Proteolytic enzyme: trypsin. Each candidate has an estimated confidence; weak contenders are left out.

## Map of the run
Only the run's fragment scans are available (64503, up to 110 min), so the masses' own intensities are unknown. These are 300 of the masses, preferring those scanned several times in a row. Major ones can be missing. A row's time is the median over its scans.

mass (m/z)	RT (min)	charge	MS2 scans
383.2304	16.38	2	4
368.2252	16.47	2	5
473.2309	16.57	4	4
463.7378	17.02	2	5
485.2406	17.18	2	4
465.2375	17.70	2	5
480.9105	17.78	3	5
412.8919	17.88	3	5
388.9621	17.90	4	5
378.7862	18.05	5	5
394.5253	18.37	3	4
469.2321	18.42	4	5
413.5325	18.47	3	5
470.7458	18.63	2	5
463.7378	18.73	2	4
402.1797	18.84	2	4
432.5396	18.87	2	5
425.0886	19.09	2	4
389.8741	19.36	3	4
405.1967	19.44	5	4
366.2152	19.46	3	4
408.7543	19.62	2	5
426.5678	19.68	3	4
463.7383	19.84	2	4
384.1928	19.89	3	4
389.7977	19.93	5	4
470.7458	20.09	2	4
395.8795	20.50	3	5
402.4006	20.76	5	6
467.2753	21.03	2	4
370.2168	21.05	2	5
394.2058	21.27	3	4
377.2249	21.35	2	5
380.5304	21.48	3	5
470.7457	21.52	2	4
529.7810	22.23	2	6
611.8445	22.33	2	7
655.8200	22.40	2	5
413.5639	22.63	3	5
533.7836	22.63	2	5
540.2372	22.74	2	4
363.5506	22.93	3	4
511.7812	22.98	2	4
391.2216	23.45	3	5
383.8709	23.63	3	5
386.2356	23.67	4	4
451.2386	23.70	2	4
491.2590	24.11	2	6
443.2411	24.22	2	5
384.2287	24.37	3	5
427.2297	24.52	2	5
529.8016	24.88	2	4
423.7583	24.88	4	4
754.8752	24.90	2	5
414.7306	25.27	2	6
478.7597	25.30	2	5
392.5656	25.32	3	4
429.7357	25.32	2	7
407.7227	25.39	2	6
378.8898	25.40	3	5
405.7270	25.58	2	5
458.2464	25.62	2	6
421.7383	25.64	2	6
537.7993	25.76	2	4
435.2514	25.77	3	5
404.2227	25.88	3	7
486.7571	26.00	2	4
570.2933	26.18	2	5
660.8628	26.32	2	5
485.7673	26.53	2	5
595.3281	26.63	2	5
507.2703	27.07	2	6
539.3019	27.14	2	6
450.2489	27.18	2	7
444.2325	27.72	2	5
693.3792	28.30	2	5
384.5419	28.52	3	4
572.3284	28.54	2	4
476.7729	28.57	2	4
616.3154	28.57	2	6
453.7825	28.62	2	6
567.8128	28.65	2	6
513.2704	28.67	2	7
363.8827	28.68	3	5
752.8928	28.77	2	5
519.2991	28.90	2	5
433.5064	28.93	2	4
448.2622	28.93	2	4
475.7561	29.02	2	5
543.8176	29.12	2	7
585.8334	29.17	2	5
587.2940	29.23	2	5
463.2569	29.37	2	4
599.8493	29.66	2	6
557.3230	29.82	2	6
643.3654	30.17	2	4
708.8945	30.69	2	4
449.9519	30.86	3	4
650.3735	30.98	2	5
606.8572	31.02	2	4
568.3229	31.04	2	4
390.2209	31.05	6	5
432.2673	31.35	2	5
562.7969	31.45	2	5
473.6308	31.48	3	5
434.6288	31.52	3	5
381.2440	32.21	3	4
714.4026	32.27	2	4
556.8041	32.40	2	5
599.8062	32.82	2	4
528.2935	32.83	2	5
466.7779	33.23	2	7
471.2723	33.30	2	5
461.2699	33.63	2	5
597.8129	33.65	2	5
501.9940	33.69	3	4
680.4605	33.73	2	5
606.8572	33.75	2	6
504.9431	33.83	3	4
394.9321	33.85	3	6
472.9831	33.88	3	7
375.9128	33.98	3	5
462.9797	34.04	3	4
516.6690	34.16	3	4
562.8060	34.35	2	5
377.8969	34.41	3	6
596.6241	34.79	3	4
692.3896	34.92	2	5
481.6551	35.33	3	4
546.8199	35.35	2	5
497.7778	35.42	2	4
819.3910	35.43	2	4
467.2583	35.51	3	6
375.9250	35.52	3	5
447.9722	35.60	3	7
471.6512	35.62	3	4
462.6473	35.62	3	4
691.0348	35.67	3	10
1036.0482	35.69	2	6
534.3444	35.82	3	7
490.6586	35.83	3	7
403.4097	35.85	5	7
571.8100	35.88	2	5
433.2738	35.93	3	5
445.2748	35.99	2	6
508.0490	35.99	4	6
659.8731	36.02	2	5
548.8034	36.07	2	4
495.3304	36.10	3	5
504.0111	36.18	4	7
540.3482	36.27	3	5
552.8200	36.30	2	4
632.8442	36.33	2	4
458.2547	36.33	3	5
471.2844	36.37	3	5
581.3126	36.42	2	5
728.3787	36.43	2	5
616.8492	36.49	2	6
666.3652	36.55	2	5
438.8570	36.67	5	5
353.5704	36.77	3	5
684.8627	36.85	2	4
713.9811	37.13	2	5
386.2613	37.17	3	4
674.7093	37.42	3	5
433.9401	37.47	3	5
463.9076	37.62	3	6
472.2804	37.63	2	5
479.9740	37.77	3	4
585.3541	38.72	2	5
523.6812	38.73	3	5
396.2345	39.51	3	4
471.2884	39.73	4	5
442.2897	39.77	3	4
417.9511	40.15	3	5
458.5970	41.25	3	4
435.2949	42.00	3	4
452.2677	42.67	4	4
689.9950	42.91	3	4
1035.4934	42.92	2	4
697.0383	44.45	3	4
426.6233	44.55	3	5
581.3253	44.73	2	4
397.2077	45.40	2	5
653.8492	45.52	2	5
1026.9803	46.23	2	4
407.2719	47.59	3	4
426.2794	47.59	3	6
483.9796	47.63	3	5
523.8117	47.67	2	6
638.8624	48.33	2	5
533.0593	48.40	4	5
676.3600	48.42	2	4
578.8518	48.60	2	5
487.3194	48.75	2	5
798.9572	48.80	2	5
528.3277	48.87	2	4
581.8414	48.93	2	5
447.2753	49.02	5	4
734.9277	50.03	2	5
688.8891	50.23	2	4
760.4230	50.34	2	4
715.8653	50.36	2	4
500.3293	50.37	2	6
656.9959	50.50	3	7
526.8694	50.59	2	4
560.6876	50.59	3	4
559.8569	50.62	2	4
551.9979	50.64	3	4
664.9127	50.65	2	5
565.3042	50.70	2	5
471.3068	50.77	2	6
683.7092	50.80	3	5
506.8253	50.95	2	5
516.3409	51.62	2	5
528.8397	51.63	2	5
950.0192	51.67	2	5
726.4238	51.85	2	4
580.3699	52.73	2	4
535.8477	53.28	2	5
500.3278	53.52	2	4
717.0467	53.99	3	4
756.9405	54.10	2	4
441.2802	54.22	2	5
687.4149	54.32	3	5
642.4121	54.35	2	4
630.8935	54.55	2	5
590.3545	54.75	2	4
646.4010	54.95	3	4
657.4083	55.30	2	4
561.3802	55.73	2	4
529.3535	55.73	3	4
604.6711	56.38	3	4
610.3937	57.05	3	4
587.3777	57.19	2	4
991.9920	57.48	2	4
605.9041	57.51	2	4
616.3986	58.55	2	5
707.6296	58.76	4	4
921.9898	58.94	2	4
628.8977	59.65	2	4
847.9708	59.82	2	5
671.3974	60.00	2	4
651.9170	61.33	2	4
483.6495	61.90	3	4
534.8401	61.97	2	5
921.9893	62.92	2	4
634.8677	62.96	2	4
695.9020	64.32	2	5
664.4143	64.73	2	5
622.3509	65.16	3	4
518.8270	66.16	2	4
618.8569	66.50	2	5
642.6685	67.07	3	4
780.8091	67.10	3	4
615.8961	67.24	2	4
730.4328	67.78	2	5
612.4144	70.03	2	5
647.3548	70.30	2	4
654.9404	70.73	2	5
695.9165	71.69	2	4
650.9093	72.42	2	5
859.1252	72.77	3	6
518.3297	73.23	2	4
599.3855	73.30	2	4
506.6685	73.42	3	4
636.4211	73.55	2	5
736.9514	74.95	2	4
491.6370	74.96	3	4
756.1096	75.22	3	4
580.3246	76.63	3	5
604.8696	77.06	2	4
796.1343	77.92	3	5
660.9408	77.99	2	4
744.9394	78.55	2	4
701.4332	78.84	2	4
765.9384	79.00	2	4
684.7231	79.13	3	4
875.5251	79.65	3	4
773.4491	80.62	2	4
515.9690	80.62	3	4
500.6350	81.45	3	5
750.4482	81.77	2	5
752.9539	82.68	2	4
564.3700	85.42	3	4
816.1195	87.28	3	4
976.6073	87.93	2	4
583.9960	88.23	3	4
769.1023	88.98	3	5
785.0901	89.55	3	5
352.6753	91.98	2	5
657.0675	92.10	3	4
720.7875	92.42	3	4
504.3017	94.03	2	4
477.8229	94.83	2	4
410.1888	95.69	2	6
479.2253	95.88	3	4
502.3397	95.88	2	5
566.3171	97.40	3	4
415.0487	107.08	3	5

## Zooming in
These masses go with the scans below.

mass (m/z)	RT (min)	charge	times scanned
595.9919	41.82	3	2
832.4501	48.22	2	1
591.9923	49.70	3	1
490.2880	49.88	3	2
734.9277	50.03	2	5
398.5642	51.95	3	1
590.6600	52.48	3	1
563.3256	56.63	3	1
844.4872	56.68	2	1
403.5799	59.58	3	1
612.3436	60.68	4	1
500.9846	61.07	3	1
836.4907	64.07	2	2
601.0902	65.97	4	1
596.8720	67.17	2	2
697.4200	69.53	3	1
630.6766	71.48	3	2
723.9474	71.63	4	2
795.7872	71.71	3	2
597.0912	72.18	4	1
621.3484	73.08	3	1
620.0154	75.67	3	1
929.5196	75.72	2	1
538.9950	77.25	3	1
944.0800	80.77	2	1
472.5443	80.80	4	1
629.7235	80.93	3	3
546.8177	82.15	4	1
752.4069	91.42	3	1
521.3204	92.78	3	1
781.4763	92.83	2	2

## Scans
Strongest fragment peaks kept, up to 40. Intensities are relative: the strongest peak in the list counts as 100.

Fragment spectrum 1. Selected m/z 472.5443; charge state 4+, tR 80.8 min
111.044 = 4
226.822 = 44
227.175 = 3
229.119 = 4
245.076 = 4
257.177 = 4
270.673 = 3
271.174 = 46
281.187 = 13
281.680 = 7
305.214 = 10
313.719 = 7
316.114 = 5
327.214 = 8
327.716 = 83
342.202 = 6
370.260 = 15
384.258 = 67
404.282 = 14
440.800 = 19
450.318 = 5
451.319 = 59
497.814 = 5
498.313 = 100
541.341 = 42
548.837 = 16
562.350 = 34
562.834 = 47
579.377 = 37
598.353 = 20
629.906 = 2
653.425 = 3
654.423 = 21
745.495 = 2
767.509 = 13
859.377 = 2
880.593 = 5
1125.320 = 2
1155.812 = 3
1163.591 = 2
Peak assignments: y1 +K(tmtpro) at 451.319, y2 +Q at 579.377, b1 +(tmtpro)-V at 404.282, b2 +H at 541.341, b2²⁺ at 271.174, b3 +L at 654.423, b3²⁺ at 327.716, b4 +L at 767.509, b4²⁺ at 384.258, b5 +L at 880.593, b5²⁺ at 440.800, b6²⁺ +D at 498.313, b7²⁺ +E at 562.834, b8²⁺ +A at 598.353, y2-NH3 at 562.350, y2-NH3²⁺ at 281.680, internal LL at 227.175, internal LD at 229.119, internal DE at 245.076, internal DEA at 316.114, internal LLD at 342.202, whole tag at 305.214
Candidates:
- (tmtpro)-VHLLLDEALQK(tmtpro): 0.99

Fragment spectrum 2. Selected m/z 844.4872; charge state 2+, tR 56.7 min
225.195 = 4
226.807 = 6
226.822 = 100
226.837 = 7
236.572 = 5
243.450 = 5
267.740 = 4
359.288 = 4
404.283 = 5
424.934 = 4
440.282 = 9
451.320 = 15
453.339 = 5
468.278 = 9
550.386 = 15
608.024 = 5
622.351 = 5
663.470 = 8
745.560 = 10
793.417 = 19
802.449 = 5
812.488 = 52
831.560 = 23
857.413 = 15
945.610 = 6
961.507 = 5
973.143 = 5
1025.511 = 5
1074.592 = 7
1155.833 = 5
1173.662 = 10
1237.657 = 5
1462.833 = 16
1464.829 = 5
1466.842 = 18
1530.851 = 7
Peak assignments: y1 +K(tmtpro) at 451.320, y2 +V at 550.386, y3 +L at 663.470, y5 +PA at 831.560, y6 +N at 945.610, b1 +(tmtpro)-Y at 468.278, b5 at 857.413, b7 +PA at 1025.511, b9 +LV at 1237.657, b3-CH4SO at 622.351, b5-CH4SO at 793.417, b7-CH4SO at 961.507, b8-CH4SO at 1074.592, b9-CH4SO at 1173.662, a1 at 440.282, precursor-CH4SO²⁺ at 812.488
Candidates:
- (tmtpro)-YM(ox)AGNPALVK(tmtpro): 0.99

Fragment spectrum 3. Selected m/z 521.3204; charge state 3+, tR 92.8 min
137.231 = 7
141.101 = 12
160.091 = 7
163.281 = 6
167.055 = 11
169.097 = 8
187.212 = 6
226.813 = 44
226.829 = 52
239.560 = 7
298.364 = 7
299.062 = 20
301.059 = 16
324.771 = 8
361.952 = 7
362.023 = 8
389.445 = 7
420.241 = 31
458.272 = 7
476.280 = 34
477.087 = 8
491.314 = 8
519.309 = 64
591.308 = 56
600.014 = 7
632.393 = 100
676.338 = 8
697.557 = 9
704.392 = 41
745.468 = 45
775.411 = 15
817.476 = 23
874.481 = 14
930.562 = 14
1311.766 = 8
Peak assignments: y4 at 476.280, y5 +D at 591.308, y6 +L at 704.392, y7 +L at 817.476, y8 +I at 930.562, b1 +(tmtpro)-D at 420.241, b2 +V at 519.309, b3 +I at 632.393, y4-H2O at 458.272, a2 at 491.314
Candidates:
- (tmtpro)-DVIILLDSITR: 0.99

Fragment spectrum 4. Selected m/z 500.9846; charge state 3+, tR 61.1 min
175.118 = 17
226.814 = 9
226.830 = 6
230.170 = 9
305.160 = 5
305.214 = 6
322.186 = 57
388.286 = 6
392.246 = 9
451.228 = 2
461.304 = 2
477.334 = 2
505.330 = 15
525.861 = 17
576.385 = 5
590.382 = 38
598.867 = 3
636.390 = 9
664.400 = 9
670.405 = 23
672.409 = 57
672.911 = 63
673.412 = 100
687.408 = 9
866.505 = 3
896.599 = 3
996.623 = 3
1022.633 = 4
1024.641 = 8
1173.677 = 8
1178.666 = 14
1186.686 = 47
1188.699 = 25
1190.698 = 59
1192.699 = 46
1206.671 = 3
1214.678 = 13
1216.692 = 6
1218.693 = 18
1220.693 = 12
Peak assignments: y1 +R at 175.118, y2 +F at 322.186, y3 +E at 451.228, y5 +IK(tmtpro) at 996.623, b1 +(tmtpro)-S at 392.246, b2 +I at 505.330, b4²⁺ +IK(tmtpro) at 525.861, b5²⁺ +E at 590.382, y2-NH3 at 305.160, y4-NH3 at 866.505, a2 at 477.334, whole tag at 305.214
Candidates:
- (tmtpro)-SIIK(tmtpro)EFR: 0.99

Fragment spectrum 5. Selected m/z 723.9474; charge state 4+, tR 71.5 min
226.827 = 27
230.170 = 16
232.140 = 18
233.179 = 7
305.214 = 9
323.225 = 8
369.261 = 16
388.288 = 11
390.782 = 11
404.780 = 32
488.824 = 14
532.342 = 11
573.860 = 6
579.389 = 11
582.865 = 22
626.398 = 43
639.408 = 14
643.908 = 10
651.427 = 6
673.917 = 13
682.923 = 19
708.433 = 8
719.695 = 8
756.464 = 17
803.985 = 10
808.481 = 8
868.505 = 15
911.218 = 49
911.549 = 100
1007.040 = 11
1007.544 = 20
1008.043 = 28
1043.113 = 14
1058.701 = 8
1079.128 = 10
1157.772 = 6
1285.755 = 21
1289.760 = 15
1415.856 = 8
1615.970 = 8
Peak assignments: y5 at 626.398, y6 +K(tmtpro) at 1058.701, y7 +V at 1157.772, y7²⁺ at 579.389, y8²⁺ +E at 643.908, y9 +E at 1415.856, y9²⁺ at 708.433, y11 +SL at 1615.970, y11²⁺ at 808.481, y16²⁺ at 1043.113, b1²⁺ +(tmtpro)-K(tmtpro) at 369.261, b2²⁺ +A at 404.780, b4²⁺ +PA at 488.824, b5²⁺ +S at 532.342, b6²⁺ +T at 582.865, b7²⁺ +L at 639.408, b8²⁺ +S at 682.923, b10²⁺ +LE at 803.985, b11²⁺ +E at 868.505, b13³⁺ +VK(tmtpro) at 756.464, b6-H2O²⁺ at 573.860, b8-H2O²⁺ at 673.917, precursor-NH3⁴⁺ at 719.695, whole tag at 305.214
Candidates:
- (tmtpro)-K(tmtpro)APASTLSLEEVK(tmtpro)PQIIR: 0.99

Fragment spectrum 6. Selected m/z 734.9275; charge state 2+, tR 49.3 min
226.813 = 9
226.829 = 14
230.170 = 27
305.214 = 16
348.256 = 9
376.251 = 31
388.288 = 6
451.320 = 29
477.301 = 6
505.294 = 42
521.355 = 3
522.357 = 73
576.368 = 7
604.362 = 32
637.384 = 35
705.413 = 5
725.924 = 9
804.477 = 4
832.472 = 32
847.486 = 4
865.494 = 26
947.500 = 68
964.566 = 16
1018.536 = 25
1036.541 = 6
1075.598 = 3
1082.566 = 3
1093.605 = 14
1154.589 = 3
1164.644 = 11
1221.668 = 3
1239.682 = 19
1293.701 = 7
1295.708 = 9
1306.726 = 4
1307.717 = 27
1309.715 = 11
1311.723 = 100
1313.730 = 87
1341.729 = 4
Peak assignments: y1 +K(tmtpro) at 451.320, y2 +A at 522.357, y3 +D at 637.384, y5 +EV at 865.494, y6 +V at 964.566, y7 +E at 1093.605, b1 +(tmtpro)-A at 376.251, b2 +E at 505.294, b3 +V at 604.362, b5 +EV at 832.472, b6 +D at 947.500, b7 +A at 1018.536, y5-H2O at 847.486, y7-H2O at 1075.598, a1 at 348.256, a2 at 477.301, a3 at 576.368, a5 at 804.477, precursor-H2O²⁺ at 725.924, whole tag at 305.214
Candidates:
- (tmtpro)-AEVEVDAK(tmtpro): 0.99

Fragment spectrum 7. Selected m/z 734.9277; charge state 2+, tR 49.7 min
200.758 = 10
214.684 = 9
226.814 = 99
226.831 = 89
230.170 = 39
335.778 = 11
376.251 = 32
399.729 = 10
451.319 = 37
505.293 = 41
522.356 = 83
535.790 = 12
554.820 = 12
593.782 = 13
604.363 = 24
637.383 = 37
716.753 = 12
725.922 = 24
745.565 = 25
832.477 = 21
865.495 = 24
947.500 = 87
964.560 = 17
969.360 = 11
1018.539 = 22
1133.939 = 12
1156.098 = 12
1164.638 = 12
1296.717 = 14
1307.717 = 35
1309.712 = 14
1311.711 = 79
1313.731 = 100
Same precursor as scan 6 and at about the same time. Shared peaks include that scan's b5, b6, b7, y1, y2, y3, y5 and y6.
Peak assignments: y1 +K(tmtpro) at 451.319, y2 +A at 522.356, y3 +D at 637.383, y5 +EV at 865.495, y6 +V at 964.560, b1 +(tmtpro)-A at 376.251, b2 +E at 505.293, b3 +V at 604.363, b5 +EV at 832.477, b6 +D at 947.500, b7 +A at 1018.539, precursor-H2O²⁺ at 725.922
Candidates:
- (tmtpro)-AEVEVDAK(tmtpro): 0.99

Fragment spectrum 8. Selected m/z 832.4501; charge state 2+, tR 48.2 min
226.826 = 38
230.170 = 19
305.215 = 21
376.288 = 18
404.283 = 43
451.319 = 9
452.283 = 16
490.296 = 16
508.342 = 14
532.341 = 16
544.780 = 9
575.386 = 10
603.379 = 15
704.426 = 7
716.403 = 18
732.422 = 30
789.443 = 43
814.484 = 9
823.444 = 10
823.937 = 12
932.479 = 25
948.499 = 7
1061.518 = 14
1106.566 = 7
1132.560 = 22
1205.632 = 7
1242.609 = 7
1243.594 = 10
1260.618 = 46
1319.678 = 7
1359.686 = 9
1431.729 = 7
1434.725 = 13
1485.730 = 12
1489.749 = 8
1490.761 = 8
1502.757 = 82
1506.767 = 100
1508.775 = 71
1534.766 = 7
Peak assignments: y7 at 716.403, y9 +SE at 932.479, y10 +E at 1061.518, y11 +A at 1132.560, y12 +Q at 1260.618, b1 +(tmtpro)-V at 404.283, b2 +Q at 532.341, b3 +A at 603.379, b4 +E at 732.422, b6 +SE at 948.499, b8 +SA at 1106.566, b9 +V at 1205.632, b10 +N at 1319.678, y12-H2O at 1242.609, y12-NH3 at 1243.594, a1 at 376.288, a3 at 575.386, a4 at 704.426, precursor-H2O²⁺ at 823.444, precursor-NH3²⁺ at 823.937, whole tag at 305.215
Candidates:
- (tmtpro)-VQAESESAVNIGR: 0.99

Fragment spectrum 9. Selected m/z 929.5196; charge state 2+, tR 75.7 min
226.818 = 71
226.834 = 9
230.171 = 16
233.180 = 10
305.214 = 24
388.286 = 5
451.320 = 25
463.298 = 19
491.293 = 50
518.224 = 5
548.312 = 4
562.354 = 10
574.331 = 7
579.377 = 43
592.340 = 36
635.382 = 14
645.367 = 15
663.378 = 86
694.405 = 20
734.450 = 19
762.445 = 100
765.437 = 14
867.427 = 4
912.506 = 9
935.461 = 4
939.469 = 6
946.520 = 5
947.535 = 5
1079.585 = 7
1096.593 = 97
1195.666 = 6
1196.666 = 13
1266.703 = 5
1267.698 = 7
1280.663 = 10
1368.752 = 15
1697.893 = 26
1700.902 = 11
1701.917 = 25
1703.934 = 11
Peak assignments: y1 +K(tmtpro) at 451.320, y2 +Q at 579.377, y3 +D at 694.405, y4 +A at 765.437, y5 +F at 912.506, y7 +PS at 1096.593, y8 +V at 1195.666, y9 +A at 1266.703, b1 +(tmtpro)-W at 491.293, b2 +T at 592.340, b3 +A at 663.378, b4 +V at 762.445, y2-NH3 at 562.354, b2-H2O at 574.331, b3-H2O at 645.367, a1 at 463.298, a3 at 635.382, a4 at 734.450, internal PSFAD at 518.224, whole tag at 305.214, y9+i at 1267.698
Candidates:
- (tmtpro)-WTAVPSFADQK(tmtpro): 0.99

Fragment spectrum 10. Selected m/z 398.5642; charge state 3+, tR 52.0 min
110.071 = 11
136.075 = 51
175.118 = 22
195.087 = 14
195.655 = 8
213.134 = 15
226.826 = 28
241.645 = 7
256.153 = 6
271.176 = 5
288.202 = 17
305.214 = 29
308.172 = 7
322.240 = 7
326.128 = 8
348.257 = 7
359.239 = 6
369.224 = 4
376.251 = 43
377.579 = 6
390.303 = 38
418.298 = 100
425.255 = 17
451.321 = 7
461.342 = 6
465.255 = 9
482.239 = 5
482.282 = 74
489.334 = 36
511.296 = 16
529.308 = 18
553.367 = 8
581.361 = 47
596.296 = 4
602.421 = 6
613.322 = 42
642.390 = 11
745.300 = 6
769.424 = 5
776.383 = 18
Peak assignments: y1 +R at 175.118, y2 +L at 288.202, y3²⁺ +H at 213.134, y4 +G at 482.282, y4²⁺ at 241.645, y5 +M at 613.322, y6 +Y at 776.383, b1 +(tmtpro)-I at 418.298, b2 +Y at 581.361, b4 +MG at 769.424, y2-NH3 at 271.176, y4-NH3 at 465.255, y5-NH3 at 596.296, a1 at 390.303, a2 at 553.367, internal GH at 195.087, internal GHL at 308.172, internal MGH at 326.128, H immonium at 110.071, Y immonium at 136.075, whole tag at 305.214
Candidates:
- (tmtpro)-IYMGHLR: 0.99

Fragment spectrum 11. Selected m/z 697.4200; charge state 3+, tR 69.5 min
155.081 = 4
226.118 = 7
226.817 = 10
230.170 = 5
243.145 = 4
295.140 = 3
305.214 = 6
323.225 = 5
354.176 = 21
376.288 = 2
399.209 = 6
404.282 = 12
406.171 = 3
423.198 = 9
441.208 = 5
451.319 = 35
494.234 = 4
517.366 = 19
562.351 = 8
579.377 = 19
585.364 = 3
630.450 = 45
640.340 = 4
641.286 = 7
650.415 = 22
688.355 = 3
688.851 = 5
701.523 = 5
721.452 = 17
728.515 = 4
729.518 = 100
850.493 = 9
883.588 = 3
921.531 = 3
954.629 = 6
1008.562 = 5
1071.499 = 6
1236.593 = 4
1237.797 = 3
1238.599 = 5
Peak assignments: y1 +K(tmtpro) at 451.319, y2 +Q at 579.377, y3 +A at 650.415, y4 +A at 721.452, y5 +E at 850.493, y6 +A at 921.531, y7 +S at 1008.562, b1 +(tmtpro)-V at 404.282, b2 +I at 517.366, b3 +L at 630.450, b4 +V at 729.518, b6 +PG at 883.588, b7 +A at 954.629, y2-NH3 at 562.351, a1 at 376.288, a4 at 701.523, internal PG at 155.081, internal PGA at 226.118, internal PGAQ at 354.176, internal PGAQS at 441.208, whole tag at 305.214
Candidates:
- (tmtpro)-VILVPGAQSAEAAQK(tmtpro): 0.99

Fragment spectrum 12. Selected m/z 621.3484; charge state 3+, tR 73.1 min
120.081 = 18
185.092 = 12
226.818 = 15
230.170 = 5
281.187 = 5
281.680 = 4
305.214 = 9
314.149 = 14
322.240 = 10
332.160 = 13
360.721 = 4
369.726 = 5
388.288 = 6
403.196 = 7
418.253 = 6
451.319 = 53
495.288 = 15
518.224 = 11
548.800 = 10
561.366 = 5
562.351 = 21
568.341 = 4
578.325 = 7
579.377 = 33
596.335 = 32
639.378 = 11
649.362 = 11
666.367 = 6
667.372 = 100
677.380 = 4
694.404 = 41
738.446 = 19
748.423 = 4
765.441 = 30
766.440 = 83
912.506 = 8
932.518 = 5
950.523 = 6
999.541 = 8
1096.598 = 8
Relative to scan 9, this peptide measures about 4.00 Da heavier. Recurring here: that scan's y1, y2, y3, y4, y5 and y7. Shifted by that mass: scan 9's b1 to 495.288, b2 to 596.335, b3 to 667.372, b4 to 766.440.
Peak assignments: y1 +K(tmtpro) at 451.319, y2 +Q at 579.377, y3 +D at 694.404, y4 +A at 765.441, y5 +F at 912.506, y6 +S at 999.541, y7 +P at 1096.598, y7²⁺ at 548.800, b1 +(tmtpro)-W(kyn) at 495.288, b2 +T at 596.335, b3 +A at 667.372, b4 +V at 766.440, b6 +PS at 950.523, y2-H2O at 561.366, y2-NH3 at 562.351, y2-NH3²⁺ at 281.680, y3-NH3 at 677.380, b2-H2O at 578.325, b3-H2O at 649.362, b4-H2O at 748.423, b6-H2O at 932.518, a2 at 568.341, a3 at 639.378, a4 at 738.446, internal PS at 185.092, internal PSF-H2O at 314.149, internal PSF at 332.160, internal PSFA at 403.196, internal PSFAD at 518.224, F immonium at 120.081, whole tag at 305.214
Candidates:
- (tmtpro)-W(kyn)TAVPSFADQK(tmtpro): 0.90

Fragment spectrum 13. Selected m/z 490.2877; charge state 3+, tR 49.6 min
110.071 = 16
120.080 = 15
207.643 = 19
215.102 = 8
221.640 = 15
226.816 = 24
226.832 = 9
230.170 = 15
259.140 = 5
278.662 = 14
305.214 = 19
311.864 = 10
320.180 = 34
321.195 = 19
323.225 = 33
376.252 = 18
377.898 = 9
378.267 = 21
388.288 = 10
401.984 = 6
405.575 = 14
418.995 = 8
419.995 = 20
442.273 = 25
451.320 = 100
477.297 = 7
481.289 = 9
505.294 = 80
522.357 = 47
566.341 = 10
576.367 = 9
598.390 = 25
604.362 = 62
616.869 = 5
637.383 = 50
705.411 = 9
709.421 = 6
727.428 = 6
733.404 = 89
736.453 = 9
Same neutral mass as scan 7, in a different charge state and at about the same time. Shared peaks include that scan's b1, b2, b3, y1, y2 and y3.
Peak assignments: y1 +K(tmtpro) at 451.320, y2 +A at 522.357, y3 +D at 637.383, y4 +V at 736.453, b1 +(tmtpro)-A at 376.252, b2 +E at 505.294, b3 +V at 604.362, b4 +E at 733.404, a2 at 477.297, a3 at 576.367, a4 at 705.411, internal VD at 215.102, whole tag at 305.214
Candidates:
- (tmtpro)-AEVEVDAK(tmtpro): 0.99

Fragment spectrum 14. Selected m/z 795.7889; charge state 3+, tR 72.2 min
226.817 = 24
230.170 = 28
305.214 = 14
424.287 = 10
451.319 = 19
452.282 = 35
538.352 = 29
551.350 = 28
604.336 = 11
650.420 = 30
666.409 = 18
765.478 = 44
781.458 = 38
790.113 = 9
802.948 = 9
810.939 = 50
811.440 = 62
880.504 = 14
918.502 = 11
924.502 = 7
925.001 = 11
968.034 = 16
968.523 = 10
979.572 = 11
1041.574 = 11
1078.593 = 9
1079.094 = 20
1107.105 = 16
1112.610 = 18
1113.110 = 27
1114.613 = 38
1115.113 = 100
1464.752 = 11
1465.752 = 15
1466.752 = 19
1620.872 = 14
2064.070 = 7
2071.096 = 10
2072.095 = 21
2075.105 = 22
Peak assignments: y1 +K(tmtpro) at 451.319, y2 +S at 538.352, y3 +Q at 666.409, y4 +V at 765.478, y5 +D at 880.504, y6 +V at 979.572, y12²⁺ at 802.948, b1 +(tmtpro)-F at 452.282, b2 +V at 551.350, b3 +V at 650.420, b4 +M at 781.458, b12 at 1620.872, b12²⁺ at 810.939, b14²⁺ +VQ at 924.502, a1 at 424.287, precursor-NH3³⁺ at 790.113, whole tag at 305.214, b12²⁺+i at 811.440, b14²⁺+i at 925.001
Candidates:
- (tmtpro)-FVVMPGRDTVVDVQSK(tmtpro): 0.99

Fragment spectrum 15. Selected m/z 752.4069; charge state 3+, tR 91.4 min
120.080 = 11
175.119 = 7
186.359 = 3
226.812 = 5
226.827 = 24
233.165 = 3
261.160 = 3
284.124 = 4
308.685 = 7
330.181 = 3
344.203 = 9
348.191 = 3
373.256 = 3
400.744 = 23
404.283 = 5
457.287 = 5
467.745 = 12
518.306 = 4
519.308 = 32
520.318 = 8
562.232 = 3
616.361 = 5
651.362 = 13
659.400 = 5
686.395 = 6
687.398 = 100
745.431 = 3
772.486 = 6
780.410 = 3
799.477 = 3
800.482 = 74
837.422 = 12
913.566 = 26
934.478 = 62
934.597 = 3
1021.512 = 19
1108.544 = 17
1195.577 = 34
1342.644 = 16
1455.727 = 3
Peak assignments: y1 +R at 175.119, y3 +VV at 373.256, y4 +F at 520.318, y5 +M at 651.362, y6 +E at 780.410, y7 +G at 837.422, y8 +P at 934.478, y8²⁺ at 467.745, y9 +S at 1021.512, y10 +S at 1108.544, y11 +S at 1195.577, y12 +F at 1342.644, y13 +L at 1455.727, b1 +(tmtpro)-V at 404.283, b2 +D at 519.308, b3 +P at 616.361, b4 +A at 687.398, b5 +I at 800.482, b6 +L at 913.566, a4 at 659.400, a5 at 772.486, internal LF-CO at 233.165, internal LF at 261.160, internal DPA at 284.124, internal LFS-H2O at 330.181, internal LFS at 348.191, internal PGEMF at 562.232, F immonium at 120.080
Candidates:
- (tmtpro)-VDPAILFSSSPGEMFVVR: 0.99

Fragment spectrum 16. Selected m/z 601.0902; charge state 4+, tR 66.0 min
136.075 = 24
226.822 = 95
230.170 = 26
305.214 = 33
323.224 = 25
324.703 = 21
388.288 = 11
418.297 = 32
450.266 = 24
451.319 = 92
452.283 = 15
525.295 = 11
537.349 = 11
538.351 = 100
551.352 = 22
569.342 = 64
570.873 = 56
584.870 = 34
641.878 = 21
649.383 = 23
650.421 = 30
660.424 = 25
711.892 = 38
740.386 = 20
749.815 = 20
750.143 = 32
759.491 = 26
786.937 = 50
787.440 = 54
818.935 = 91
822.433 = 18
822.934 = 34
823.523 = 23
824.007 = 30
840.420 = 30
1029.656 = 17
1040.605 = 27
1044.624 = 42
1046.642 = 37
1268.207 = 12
Relative to scan 14, the neutral mass is about 15.99 Da heavier. The peaks in common include scan 14's b1, b2, b3, y1 and y2. Moved by the same mass, divided by the ion's charge: scan 14's b12²⁺ to 818.935.
Peak assignments: y1 +K(tmtpro) at 451.319, y2 +S at 538.351, b1 +(tmtpro)-F at 452.283, b2 +V at 551.352, b3 +V at 650.421, b10²⁺ at 711.892, b12²⁺ +VD at 818.935, y3-NH3 at 649.383, y3-H2O²⁺ at 324.703, whole tag at 305.214
Candidates:
- (tmtpro)-FVVM(ox)PGRDTVVDVQSK(tmtpro): 0.90

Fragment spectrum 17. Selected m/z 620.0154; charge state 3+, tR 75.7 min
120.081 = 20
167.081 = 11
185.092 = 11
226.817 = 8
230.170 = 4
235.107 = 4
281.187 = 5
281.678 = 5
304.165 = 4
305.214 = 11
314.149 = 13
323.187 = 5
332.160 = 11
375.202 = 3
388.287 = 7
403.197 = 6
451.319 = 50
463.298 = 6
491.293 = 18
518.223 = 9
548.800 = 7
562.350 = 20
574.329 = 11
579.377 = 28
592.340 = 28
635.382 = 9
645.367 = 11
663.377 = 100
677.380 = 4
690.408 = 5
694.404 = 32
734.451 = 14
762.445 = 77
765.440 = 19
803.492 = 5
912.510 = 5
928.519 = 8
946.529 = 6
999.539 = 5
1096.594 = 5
Same neutral mass as scan 9, at another charge and at about the same time. Shared peaks include that scan's b3, b4, y1, y2, y3, y4, y5 and y7.
Peak assignments: y1 +K(tmtpro) at 451.319, y2 +Q at 579.377, y3 +D at 694.404, y4 +A at 765.440, y5 +F at 912.510, y6 +S at 999.539, y7 +P at 1096.594, y7²⁺ at 548.800, b1 +(tmtpro)-W at 491.293, b2 +T at 592.340, b3 +A at 663.377, b4 +V at 762.445, b6 +PS at 946.529, y2-NH3 at 562.350, y2-NH3²⁺ at 281.678, y3-NH3 at 677.380, b2-H2O at 574.329, b3-H2O at 645.367, b6-H2O at 928.519, a1 at 463.298, a3 at 635.382, a4 at 734.451, internal PS-H2O at 167.081, internal PS at 185.092, internal SF at 235.107, internal PSF-H2O at 314.149, internal PSF at 332.160, internal PSFA at 403.197, internal PSFAD at 518.223, F immonium at 120.081, whole tag at 305.214
Candidates:
- (tmtpro)-WTAVPSFADQK(tmtpro): 0.99

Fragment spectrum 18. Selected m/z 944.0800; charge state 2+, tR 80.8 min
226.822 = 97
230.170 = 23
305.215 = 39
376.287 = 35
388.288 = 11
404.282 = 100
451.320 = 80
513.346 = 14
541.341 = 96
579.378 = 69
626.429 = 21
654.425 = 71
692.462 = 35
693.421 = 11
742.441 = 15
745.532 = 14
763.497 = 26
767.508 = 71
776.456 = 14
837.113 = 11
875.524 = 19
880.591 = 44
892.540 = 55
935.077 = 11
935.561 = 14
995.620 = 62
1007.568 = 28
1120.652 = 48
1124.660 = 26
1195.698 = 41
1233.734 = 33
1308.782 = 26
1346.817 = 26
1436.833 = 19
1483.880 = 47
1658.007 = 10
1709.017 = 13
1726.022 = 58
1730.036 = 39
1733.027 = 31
Same neutral mass as scan 1, at another charge and at about the same time. Recurring here: scan 1's b1, b2, b3, b4, b5, y1 and y2.
Peak assignments: y1 +K(tmtpro) at 451.320, y2 +Q at 579.378, y3 +L at 692.462, y4 +A at 763.497, y5 +E at 892.540, y6 +D at 1007.568, y7 +L at 1120.652, y8 +L at 1233.734, y9 +L at 1346.817, y10 +H at 1483.880, y10²⁺ at 742.441, b1 +(tmtpro)-V at 404.282, b2 +H at 541.341, b3 +L at 654.425, b4 +L at 767.508, b5 +L at 880.591, b6 +D at 995.620, b7 +E at 1124.660, b8 +A at 1195.698, b9 +L at 1308.782, b10 +Q at 1436.833, a1 at 376.287, a2 at 513.346, a3 at 626.429, precursor-H2O²⁺ at 935.077, precursor-NH3²⁺ at 935.561, whole tag at 305.215
Candidates:
- (tmtpro)-VHLLLDEALQK(tmtpro): 0.99

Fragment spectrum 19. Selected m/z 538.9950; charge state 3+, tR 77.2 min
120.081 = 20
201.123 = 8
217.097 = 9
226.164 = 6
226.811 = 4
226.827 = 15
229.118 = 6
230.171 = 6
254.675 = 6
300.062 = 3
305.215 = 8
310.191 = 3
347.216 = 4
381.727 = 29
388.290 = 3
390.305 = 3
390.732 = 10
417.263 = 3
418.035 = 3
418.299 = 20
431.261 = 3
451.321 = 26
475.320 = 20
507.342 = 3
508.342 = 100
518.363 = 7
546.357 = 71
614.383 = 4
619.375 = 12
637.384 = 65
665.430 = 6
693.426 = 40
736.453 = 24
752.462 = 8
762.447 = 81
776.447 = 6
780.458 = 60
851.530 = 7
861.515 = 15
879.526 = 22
Peak assignments: y1 +K(tmtpro) at 451.321, y1²⁺ at 226.164, y2 +G at 508.342, y2²⁺ at 254.675, y3 +E at 637.384, y4 +V at 736.453, b1 +(tmtpro)-L at 418.299, b2 +G at 475.320, b3 +A at 546.357, b4 +F at 693.426, b5 +S at 780.458, b6 +V at 879.526, y3-H2O at 619.375, y3-H2O²⁺ at 310.191, b5-H2O at 762.447, b6-H2O at 861.515, a1 at 390.305, a3 at 518.363, a4 at 665.430, a5 at 752.462, a6 at 851.530, internal VE-CO at 201.123, internal VE at 229.118, F immonium at 120.081, whole tag at 305.215
Candidates:
- (tmtpro)-LGAFSVVEGK(tmtpro): 0.99

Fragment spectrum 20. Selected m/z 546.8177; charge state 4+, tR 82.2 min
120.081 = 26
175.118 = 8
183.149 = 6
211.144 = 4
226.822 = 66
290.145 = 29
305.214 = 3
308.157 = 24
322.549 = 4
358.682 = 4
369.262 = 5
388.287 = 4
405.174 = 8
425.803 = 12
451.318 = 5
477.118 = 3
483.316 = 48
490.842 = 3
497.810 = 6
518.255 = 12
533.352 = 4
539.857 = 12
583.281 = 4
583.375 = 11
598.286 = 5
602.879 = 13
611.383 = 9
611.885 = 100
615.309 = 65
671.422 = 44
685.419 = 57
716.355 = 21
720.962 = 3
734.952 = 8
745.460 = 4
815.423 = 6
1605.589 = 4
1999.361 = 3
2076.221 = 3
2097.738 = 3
Peak assignments: y1 +R at 175.118, y2 +D at 290.145, y3 +D at 405.174, y4 +L at 518.255, y5 +P at 615.309, y5²⁺ at 308.157, y6 +T at 716.355, y6²⁺ at 358.682, y7 +V at 815.423, b1²⁺ +(tmtpro)-K(tmtpro) at 369.262, b2²⁺ +L at 425.803, b3²⁺ +D at 483.316, b4²⁺ +L at 539.857, b5²⁺ +S at 583.375, b6²⁺ +G at 611.885, b7²⁺ +F at 685.419, b8²⁺ +V at 734.952, y5-NH3 at 598.286, b6-H2O²⁺ at 602.879, internal PL-CO at 183.149, internal PL at 211.144, F immonium at 120.081, whole tag at 305.214
Candidates:
- (tmtpro)-K(tmtpro)LDLSGFVTPLDDR: 0.99

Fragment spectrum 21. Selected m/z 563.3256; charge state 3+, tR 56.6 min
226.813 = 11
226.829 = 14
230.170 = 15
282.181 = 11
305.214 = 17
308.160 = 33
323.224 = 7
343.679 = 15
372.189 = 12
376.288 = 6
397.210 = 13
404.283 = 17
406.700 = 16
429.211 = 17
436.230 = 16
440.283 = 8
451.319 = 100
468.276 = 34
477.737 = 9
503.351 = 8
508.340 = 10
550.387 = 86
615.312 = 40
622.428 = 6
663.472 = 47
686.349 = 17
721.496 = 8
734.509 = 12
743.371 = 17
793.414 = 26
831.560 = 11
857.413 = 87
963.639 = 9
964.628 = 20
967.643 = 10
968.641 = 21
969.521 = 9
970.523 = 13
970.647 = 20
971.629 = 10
The same neutral mass as scan 2, at another charge and at about the same time. Recurring here: scan 2's b1, b5, y1, y2, y3 and y5.
Peak assignments: y1 +K(tmtpro) at 451.319, y2 +V at 550.387, y3 +L at 663.472, y4 +A at 734.509, y5 +P at 831.560, b1 +(tmtpro)-Y at 468.276, b2 +M(ox) at 615.312, b3 +A at 686.349, b4 +G at 743.371, b5 +N at 857.413, b5-CH4SO at 793.414, a1 at 440.283, internal PAL at 282.181, whole tag at 305.214
Candidates:
- (tmtpro)-YM(ox)AGNPALVK(tmtpro): 0.99

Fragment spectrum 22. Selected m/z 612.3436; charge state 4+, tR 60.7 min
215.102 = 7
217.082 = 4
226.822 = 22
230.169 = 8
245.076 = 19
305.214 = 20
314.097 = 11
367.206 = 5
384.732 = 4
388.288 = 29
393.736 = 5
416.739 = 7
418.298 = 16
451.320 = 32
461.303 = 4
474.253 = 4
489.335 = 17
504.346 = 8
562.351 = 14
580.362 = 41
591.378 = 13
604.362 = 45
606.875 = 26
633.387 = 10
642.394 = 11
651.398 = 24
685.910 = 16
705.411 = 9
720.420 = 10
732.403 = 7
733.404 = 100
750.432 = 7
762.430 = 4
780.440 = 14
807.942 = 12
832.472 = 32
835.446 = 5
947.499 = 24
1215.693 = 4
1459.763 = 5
Peak assignments: y1 +K(tmtpro) at 451.320, y2 +E at 580.362, y3 +A at 651.398, y4 +E at 780.440, y5²⁺ +K(tmtpro) at 606.875, y6²⁺ +A at 642.394, y7²⁺ +S at 685.910, y8²⁺ +E at 750.432, y9²⁺ +D at 807.942, b1 +(tmtpro)-L at 418.298, b2 +A at 489.335, b3 +D at 604.362, b4 +E at 733.404, b5 +V at 832.472, b6 +D at 947.499, y2-H2O at 562.351, y3-H2O at 633.387, y4-H2O at 762.430, a4 at 705.411, internal VD at 215.102, internal ES at 217.082, internal DE at 245.076, internal AK(tmtpro) at 504.346, internal SAK(tmtpro) at 591.378, internal ESAK(tmtpro) at 720.420, whole tag at 305.214
Candidates:
- (tmtpro)-LADEVDESAK(tmtpro)EAEK(tmtpro): 0.99

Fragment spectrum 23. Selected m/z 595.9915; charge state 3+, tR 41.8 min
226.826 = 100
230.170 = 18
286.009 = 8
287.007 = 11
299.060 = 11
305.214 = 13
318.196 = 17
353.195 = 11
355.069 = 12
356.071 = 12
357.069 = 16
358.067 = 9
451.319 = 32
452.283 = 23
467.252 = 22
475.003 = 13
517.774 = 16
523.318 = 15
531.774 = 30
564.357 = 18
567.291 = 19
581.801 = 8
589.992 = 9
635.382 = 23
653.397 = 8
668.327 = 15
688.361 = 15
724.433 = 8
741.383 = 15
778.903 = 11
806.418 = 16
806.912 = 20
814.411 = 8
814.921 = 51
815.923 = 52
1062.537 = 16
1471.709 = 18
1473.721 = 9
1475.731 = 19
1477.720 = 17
Peak assignments: y1 +K(tmtpro) at 451.319, y2 +W(ox) at 653.397, y3 +A at 724.433, b3²⁺ +(tmtpro)-RDE at 353.195, b5²⁺ +VE at 467.252, b6 +E at 1062.537, b6²⁺ at 531.774, b7²⁺ +A at 567.291, b8²⁺ +W(ox) at 668.327, y2-H2O at 635.382, b3-NH3 at 688.361, precursor-H2O³⁺ at 589.992, whole tag at 305.214
Candidates:
- (tmtpro)-RDEVEEAW(ox)K(tmtpro): 0.90

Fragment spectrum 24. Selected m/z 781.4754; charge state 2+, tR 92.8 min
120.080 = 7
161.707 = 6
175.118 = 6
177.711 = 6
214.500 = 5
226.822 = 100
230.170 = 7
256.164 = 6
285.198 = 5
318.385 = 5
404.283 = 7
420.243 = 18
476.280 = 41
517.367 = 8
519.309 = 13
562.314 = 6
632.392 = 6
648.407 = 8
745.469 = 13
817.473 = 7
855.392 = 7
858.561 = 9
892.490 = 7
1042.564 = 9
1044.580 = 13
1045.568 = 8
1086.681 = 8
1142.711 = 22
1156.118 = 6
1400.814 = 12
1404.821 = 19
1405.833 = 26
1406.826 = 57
Same neutral mass as scan 3, in a different charge state and at about the same time. The peaks in common include scan 3's b1, b2, b3, y4 and y7.
Peak assignments: y1 +R at 175.118, y4 +SIT at 476.280, y7 +LLD at 817.473, y10 +VII at 1142.711, b1 +(tmtpro)-D at 420.243, b2 +V at 519.309, b3 +I at 632.392, b4 +I at 745.469, b5 +L at 858.561, b7 +LD at 1086.681
Candidates:
- (tmtpro)-DVIILLDSITR: 0.99

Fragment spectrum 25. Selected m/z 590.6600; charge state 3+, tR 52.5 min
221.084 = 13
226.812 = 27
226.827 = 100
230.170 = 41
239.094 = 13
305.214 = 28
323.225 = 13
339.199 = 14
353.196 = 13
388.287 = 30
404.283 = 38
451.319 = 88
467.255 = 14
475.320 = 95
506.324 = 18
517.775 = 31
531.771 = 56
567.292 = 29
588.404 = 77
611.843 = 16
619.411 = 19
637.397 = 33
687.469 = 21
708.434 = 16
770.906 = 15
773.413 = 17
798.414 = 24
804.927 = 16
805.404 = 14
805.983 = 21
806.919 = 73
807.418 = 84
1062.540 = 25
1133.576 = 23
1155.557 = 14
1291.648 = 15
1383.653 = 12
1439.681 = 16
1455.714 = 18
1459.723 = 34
Against scan 23, this peptide measures about 15.99 Da lighter. Shared peaks include that scan's b3²⁺, b5²⁺, b6, b6²⁺, b7²⁺ and y1. Moved by the same mass: scan 23's y2 to 637.397, y3 to 708.434.
Peak assignments: y1 +K(tmtpro) at 451.319, y2 +W at 637.397, y3 +A at 708.434, b3²⁺ +(tmtpro)-RDE at 353.196, b5²⁺ +VE at 467.255, b6 +E at 1062.540, b6²⁺ at 531.771, b7 +A at 1133.576, b7²⁺ at 567.292, y8-H2O at 1291.648, whole tag at 305.214
Candidates:
- (tmtpro)-RDEVEEAWK(tmtpro): 0.98

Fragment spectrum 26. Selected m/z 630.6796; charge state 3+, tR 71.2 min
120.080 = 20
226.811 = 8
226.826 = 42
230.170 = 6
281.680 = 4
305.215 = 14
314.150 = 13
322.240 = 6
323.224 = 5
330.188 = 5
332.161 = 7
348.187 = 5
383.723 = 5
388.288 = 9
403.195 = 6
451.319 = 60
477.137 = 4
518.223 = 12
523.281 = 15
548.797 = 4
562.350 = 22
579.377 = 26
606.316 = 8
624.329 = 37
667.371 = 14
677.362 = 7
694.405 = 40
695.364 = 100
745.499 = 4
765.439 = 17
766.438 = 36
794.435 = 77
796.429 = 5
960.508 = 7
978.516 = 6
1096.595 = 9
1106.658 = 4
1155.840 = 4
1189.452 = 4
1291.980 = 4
Relative to scan 9, the neutral mass is about 31.99 Da heavier. The peaks in common include that scan's y1, y2, y3, y4 and y7. Moved by the same mass: that scan's b1 to 523.281, b2 to 624.329, b3 to 695.364, b4 to 794.435.
Peak assignments: y1 +K(tmtpro) at 451.319, y2 +Q at 579.377, y3 +D at 694.405, y4 +A at 765.439, y7 +PSF at 1096.595, y7²⁺ at 548.797, b1 +(tmtpro)-W(diox) at 523.281, b2 +T at 624.329, b3 +A at 695.364, b4 +V at 794.435, b6 +PS at 978.516, y2-NH3 at 562.350, y2-NH3²⁺ at 281.680, b2-H2O at 606.316, b3-H2O at 677.362, b6-H2O at 960.508, a3 at 667.371, a4 at 766.438, internal PSF-H2O at 314.150, internal PSF at 332.161, internal PSFA at 403.195, internal PSFAD at 518.223, F immonium at 120.080, whole tag at 305.215
Candidates:
- (tmtpro)-W(diox)TAVPSFADQK(tmtpro): 0.90

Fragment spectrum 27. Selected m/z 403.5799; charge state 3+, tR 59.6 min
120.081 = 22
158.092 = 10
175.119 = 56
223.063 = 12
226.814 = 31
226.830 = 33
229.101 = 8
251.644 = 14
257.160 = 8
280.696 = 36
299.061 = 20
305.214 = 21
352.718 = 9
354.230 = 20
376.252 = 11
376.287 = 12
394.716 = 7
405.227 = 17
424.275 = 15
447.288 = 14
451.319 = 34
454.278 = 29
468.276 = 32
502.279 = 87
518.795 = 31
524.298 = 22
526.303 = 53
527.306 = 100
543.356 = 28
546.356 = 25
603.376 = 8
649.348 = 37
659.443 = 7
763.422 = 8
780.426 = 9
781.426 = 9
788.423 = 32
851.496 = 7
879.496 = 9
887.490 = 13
Peak assignments: y1 +R at 175.119, y3 +MV at 405.227, y4 +P at 502.279, y4²⁺ at 251.644, y5 +F at 649.348, b2²⁺ +(tmtpro)-VR at 280.696, b3²⁺ +F at 354.230, b5²⁺ +PM at 468.276, y1-NH3 at 158.092, y2-NH3 at 257.160, y6-NH3 at 788.423, y6-NH3²⁺ at 394.716, b2-NH3 at 543.356, a1 at 376.287, internal PM at 229.101, F immonium at 120.081, whole tag at 305.214
Candidates:
- (tmtpro)-VRFPMVR: 0.99

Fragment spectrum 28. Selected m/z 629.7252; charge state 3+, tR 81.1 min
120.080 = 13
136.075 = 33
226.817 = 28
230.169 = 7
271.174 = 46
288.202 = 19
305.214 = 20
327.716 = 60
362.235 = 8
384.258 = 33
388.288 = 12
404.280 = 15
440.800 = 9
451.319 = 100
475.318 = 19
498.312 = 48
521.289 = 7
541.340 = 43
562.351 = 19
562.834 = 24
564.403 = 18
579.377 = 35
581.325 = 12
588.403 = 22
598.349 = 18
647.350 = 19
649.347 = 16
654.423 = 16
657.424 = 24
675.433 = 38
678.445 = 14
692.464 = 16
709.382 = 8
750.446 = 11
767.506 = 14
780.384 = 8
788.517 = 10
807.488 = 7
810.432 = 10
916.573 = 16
Same neutral mass as scan 1, in a different charge state and at about the same time. Recurring here: that scan's b4, b4²⁺, b5²⁺, b6²⁺, b7²⁺, b8²⁺, y1 and y2.
Peak assignments: y1 +K(tmtpro) at 451.319, y2 +Q at 579.377, y3 +L at 692.464, b1 +(tmtpro)-V at 404.280, b2 +H at 541.340, b2²⁺ at 271.174, b3 +L at 654.423, b3²⁺ at 327.716, b4 +L at 767.506, b4²⁺ at 384.258, b5²⁺ +L at 440.800, b6²⁺ +D at 498.312, b7²⁺ +E at 562.834, b8²⁺ +A at 598.349, y2-NH3 at 562.351, y3-NH3 at 675.433, whole tag at 305.214
Candidates:
- (tmtpro)-VHLLLDEALQK(tmtpro): 0.99

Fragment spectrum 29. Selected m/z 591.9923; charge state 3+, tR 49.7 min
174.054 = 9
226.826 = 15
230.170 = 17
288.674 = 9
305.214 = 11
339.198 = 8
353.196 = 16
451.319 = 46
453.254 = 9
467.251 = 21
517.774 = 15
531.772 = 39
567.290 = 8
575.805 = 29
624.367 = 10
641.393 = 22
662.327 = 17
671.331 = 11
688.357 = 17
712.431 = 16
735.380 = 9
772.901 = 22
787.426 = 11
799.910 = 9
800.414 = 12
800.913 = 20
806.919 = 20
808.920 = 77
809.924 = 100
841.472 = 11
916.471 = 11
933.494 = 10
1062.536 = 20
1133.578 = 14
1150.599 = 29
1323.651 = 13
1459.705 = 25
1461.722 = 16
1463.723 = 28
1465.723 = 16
Against scan 25, the neutral mass is about 4.00 Da heavier. Recurring here: that scan's b3²⁺, b5²⁺, b6, b6²⁺, b7, b7²⁺ and y1. Shifted by that mass: that scan's y2 to 641.393, y3 to 712.431.
Peak assignments: y1 +K(tmtpro) at 451.319, y2 +W(kyn) at 641.393, y3 +A at 712.431, y4 +E at 841.472, b2²⁺ +(tmtpro)-RD at 288.674, b3²⁺ +E at 353.196, b5 +VE at 933.494, b5²⁺ at 467.251, b6 +E at 1062.536, b6²⁺ at 531.772, b7 +A at 1133.578, b7²⁺ at 567.290, b8 +W(kyn) at 1323.651, b8²⁺ at 662.327, y2-NH3 at 624.367, b3-NH3 at 688.357, b4-NH3 at 787.426, b5-NH3 at 916.471, whole tag at 305.214
Candidates:
- (tmtpro)-RDEVEEAW(kyn)K(tmtpro): 0.90

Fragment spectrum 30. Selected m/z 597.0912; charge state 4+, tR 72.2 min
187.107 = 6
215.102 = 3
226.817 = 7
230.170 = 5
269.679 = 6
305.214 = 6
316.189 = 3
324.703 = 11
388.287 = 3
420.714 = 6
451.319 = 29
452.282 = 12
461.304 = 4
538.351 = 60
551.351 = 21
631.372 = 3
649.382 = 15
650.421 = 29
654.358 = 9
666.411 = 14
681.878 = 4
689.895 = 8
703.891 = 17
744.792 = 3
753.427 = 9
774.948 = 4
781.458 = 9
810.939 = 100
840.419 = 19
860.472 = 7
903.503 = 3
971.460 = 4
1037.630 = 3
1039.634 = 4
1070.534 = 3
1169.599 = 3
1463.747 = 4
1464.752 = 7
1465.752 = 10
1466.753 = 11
Same neutral mass as scan 14, at another charge and at about the same time. Recurring here: that scan's b1, b2, b3, b4, b12²⁺, y1, y2 and y3.
Peak assignments: y1 +K(tmtpro) at 451.319, y2 +S at 538.351, y2²⁺ at 269.679, y3 +Q at 666.411, b1 +(tmtpro)-F at 452.282, b2 +V at 551.351, b3 +V at 650.421, b4 +M at 781.458, b9²⁺ at 654.358, b10²⁺ +V at 703.891, b11²⁺ +V at 753.427, b12²⁺ +D at 810.939, b13²⁺ +V at 860.472, y3-NH3 at 649.382, y3-H2O²⁺ at 324.703, internal VD-CO at 187.107, internal VD at 215.102, whole tag at 305.214
Candidates:
- (tmtpro)-FVVMPGRDTVVDVQSK(tmtpro): 0.99

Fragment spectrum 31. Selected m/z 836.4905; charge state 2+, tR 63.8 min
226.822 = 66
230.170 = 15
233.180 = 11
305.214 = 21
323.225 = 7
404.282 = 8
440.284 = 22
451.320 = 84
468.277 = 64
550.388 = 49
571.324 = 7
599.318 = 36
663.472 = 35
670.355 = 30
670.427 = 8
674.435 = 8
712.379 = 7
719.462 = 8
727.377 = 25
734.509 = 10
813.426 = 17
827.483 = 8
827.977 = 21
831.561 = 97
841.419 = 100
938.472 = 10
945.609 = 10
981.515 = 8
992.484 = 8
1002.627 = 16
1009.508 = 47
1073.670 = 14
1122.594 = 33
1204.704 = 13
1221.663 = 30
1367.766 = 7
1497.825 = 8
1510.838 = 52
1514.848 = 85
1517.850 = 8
Compared with scan 21, this peptide measures about 15.99 Da lighter. Recurring here: scan 21's b1, y1, y2, y3, y4 and y5. Moved by the same mass: that scan's b2 to 599.318, b3 to 670.355, b4 to 727.377, b5 to 841.419.
Peak assignments: y1 +K(tmtpro) at 451.320, y2 +V at 550.388, y3 +L at 663.472, y4 +A at 734.509, y5 +P at 831.561, y6 +N at 945.609, y7 +G at 1002.627, y8 +A at 1073.670, y9 +M at 1204.704, b1 +(tmtpro)-Y at 468.277, b2 +M at 599.318, b3 +A at 670.355, b4 +G at 727.377, b5 +N at 841.419, b6 +P at 938.472, b7 +A at 1009.508, b8 +L at 1122.594, b9 +V at 1221.663, b7-NH3 at 992.484, a1 at 440.284, a2 at 571.324, a5 at 813.426, a7 at 981.515, precursor-H2O²⁺ at 827.483, precursor-NH3²⁺ at 827.977, whole tag at 305.214
Candidates:
- (tmtpro)-YMAGNPALVK(tmtpro): 0.99

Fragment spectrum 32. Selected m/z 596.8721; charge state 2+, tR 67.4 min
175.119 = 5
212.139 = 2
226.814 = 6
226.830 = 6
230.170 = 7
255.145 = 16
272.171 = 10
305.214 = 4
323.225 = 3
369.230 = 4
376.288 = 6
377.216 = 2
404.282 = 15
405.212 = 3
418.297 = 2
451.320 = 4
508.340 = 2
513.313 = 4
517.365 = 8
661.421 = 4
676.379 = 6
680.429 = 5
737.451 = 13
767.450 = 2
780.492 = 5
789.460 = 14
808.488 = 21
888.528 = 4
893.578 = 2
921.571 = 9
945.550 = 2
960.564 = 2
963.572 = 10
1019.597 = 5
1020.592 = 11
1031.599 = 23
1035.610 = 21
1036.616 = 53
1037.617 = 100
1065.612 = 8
Peak assignments: y1 +R at 175.119, y2 +P at 272.171, y5 +GAL at 513.313, y6 +Y at 676.379, y7 +L at 789.460, b1 +(tmtpro)-V at 404.282, b2 +L at 517.365, b3 +Y at 680.429, b4 +G at 737.451, b5 +A at 808.488, b6 +L at 921.571, y2-NH3 at 255.145, a1 at 376.288, a5 at 780.492, a6 at 893.578, internal LYGA at 405.212, whole tag at 305.214
Candidates:
- (tmtpro)-VLYGALPR: 0.99

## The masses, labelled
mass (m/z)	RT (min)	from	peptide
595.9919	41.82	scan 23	(tmtpro)-RDEVEEAW(ox)K(tmtpro)
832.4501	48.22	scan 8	(tmtpro)-VQAESESAVNIGR
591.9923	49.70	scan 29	(tmtpro)-RDEVEEAW(kyn)K(tmtpro)
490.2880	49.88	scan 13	(tmtpro)-AEVEVDAK(tmtpro)
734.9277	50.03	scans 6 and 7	(tmtpro)-AEVEVDAK(tmtpro)
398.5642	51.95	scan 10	(tmtpro)-IYMGHLR
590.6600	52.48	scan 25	(tmtpro)-RDEVEEAWK(tmtpro)
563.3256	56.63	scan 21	(tmtpro)-YM(ox)AGNPALVK(tmtpro)
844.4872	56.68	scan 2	(tmtpro)-YM(ox)AGNPALVK(tmtpro)
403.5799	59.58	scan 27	(tmtpro)-VRFPMVR
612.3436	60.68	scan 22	(tmtpro)-LADEVDESAK(tmtpro)EAEK(tmtpro)
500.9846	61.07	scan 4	(tmtpro)-SIIK(tmtpro)EFR
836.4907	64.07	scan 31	(tmtpro)-YMAGNPALVK(tmtpro)
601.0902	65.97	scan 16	(tmtpro)-FVVM(ox)PGRDTVVDVQSK(tmtpro)
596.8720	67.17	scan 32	(tmtpro)-VLYGALPR
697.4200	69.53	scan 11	(tmtpro)-VILVPGAQSAEAAQK(tmtpro)
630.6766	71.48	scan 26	(tmtpro)-W(diox)TAVPSFADQK(tmtpro)
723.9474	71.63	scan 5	(tmtpro)-K(tmtpro)APASTLSLEEVK(tmtpro)PQIIR
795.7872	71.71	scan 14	(tmtpro)-FVVMPGRDTVVDVQSK(tmtpro)
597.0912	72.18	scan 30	(tmtpro)-FVVMPGRDTVVDVQSK(tmtpro)
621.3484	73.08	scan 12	(tmtpro)-W(kyn)TAVPSFADQK(tmtpro)
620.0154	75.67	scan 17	(tmtpro)-WTAVPSFADQK(tmtpro)
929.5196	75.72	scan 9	(tmtpro)-WTAVPSFADQK(tmtpro)
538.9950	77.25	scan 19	(tmtpro)-LGAFSVVEGK(tmtpro)
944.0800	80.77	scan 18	(tmtpro)-VHLLLDEALQK(tmtpro)
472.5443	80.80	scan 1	(tmtpro)-VHLLLDEALQK(tmtpro)
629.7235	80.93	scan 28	(tmtpro)-VHLLLDEALQK(tmtpro)
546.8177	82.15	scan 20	(tmtpro)-K(tmtpro)LDLSGFVTPLDDR
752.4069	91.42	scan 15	(tmtpro)-VDPAILFSSSPGEMFVVR
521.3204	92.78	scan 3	(tmtpro)-DVIILLDSITR
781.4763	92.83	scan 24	(tmtpro)-DVIILLDSITR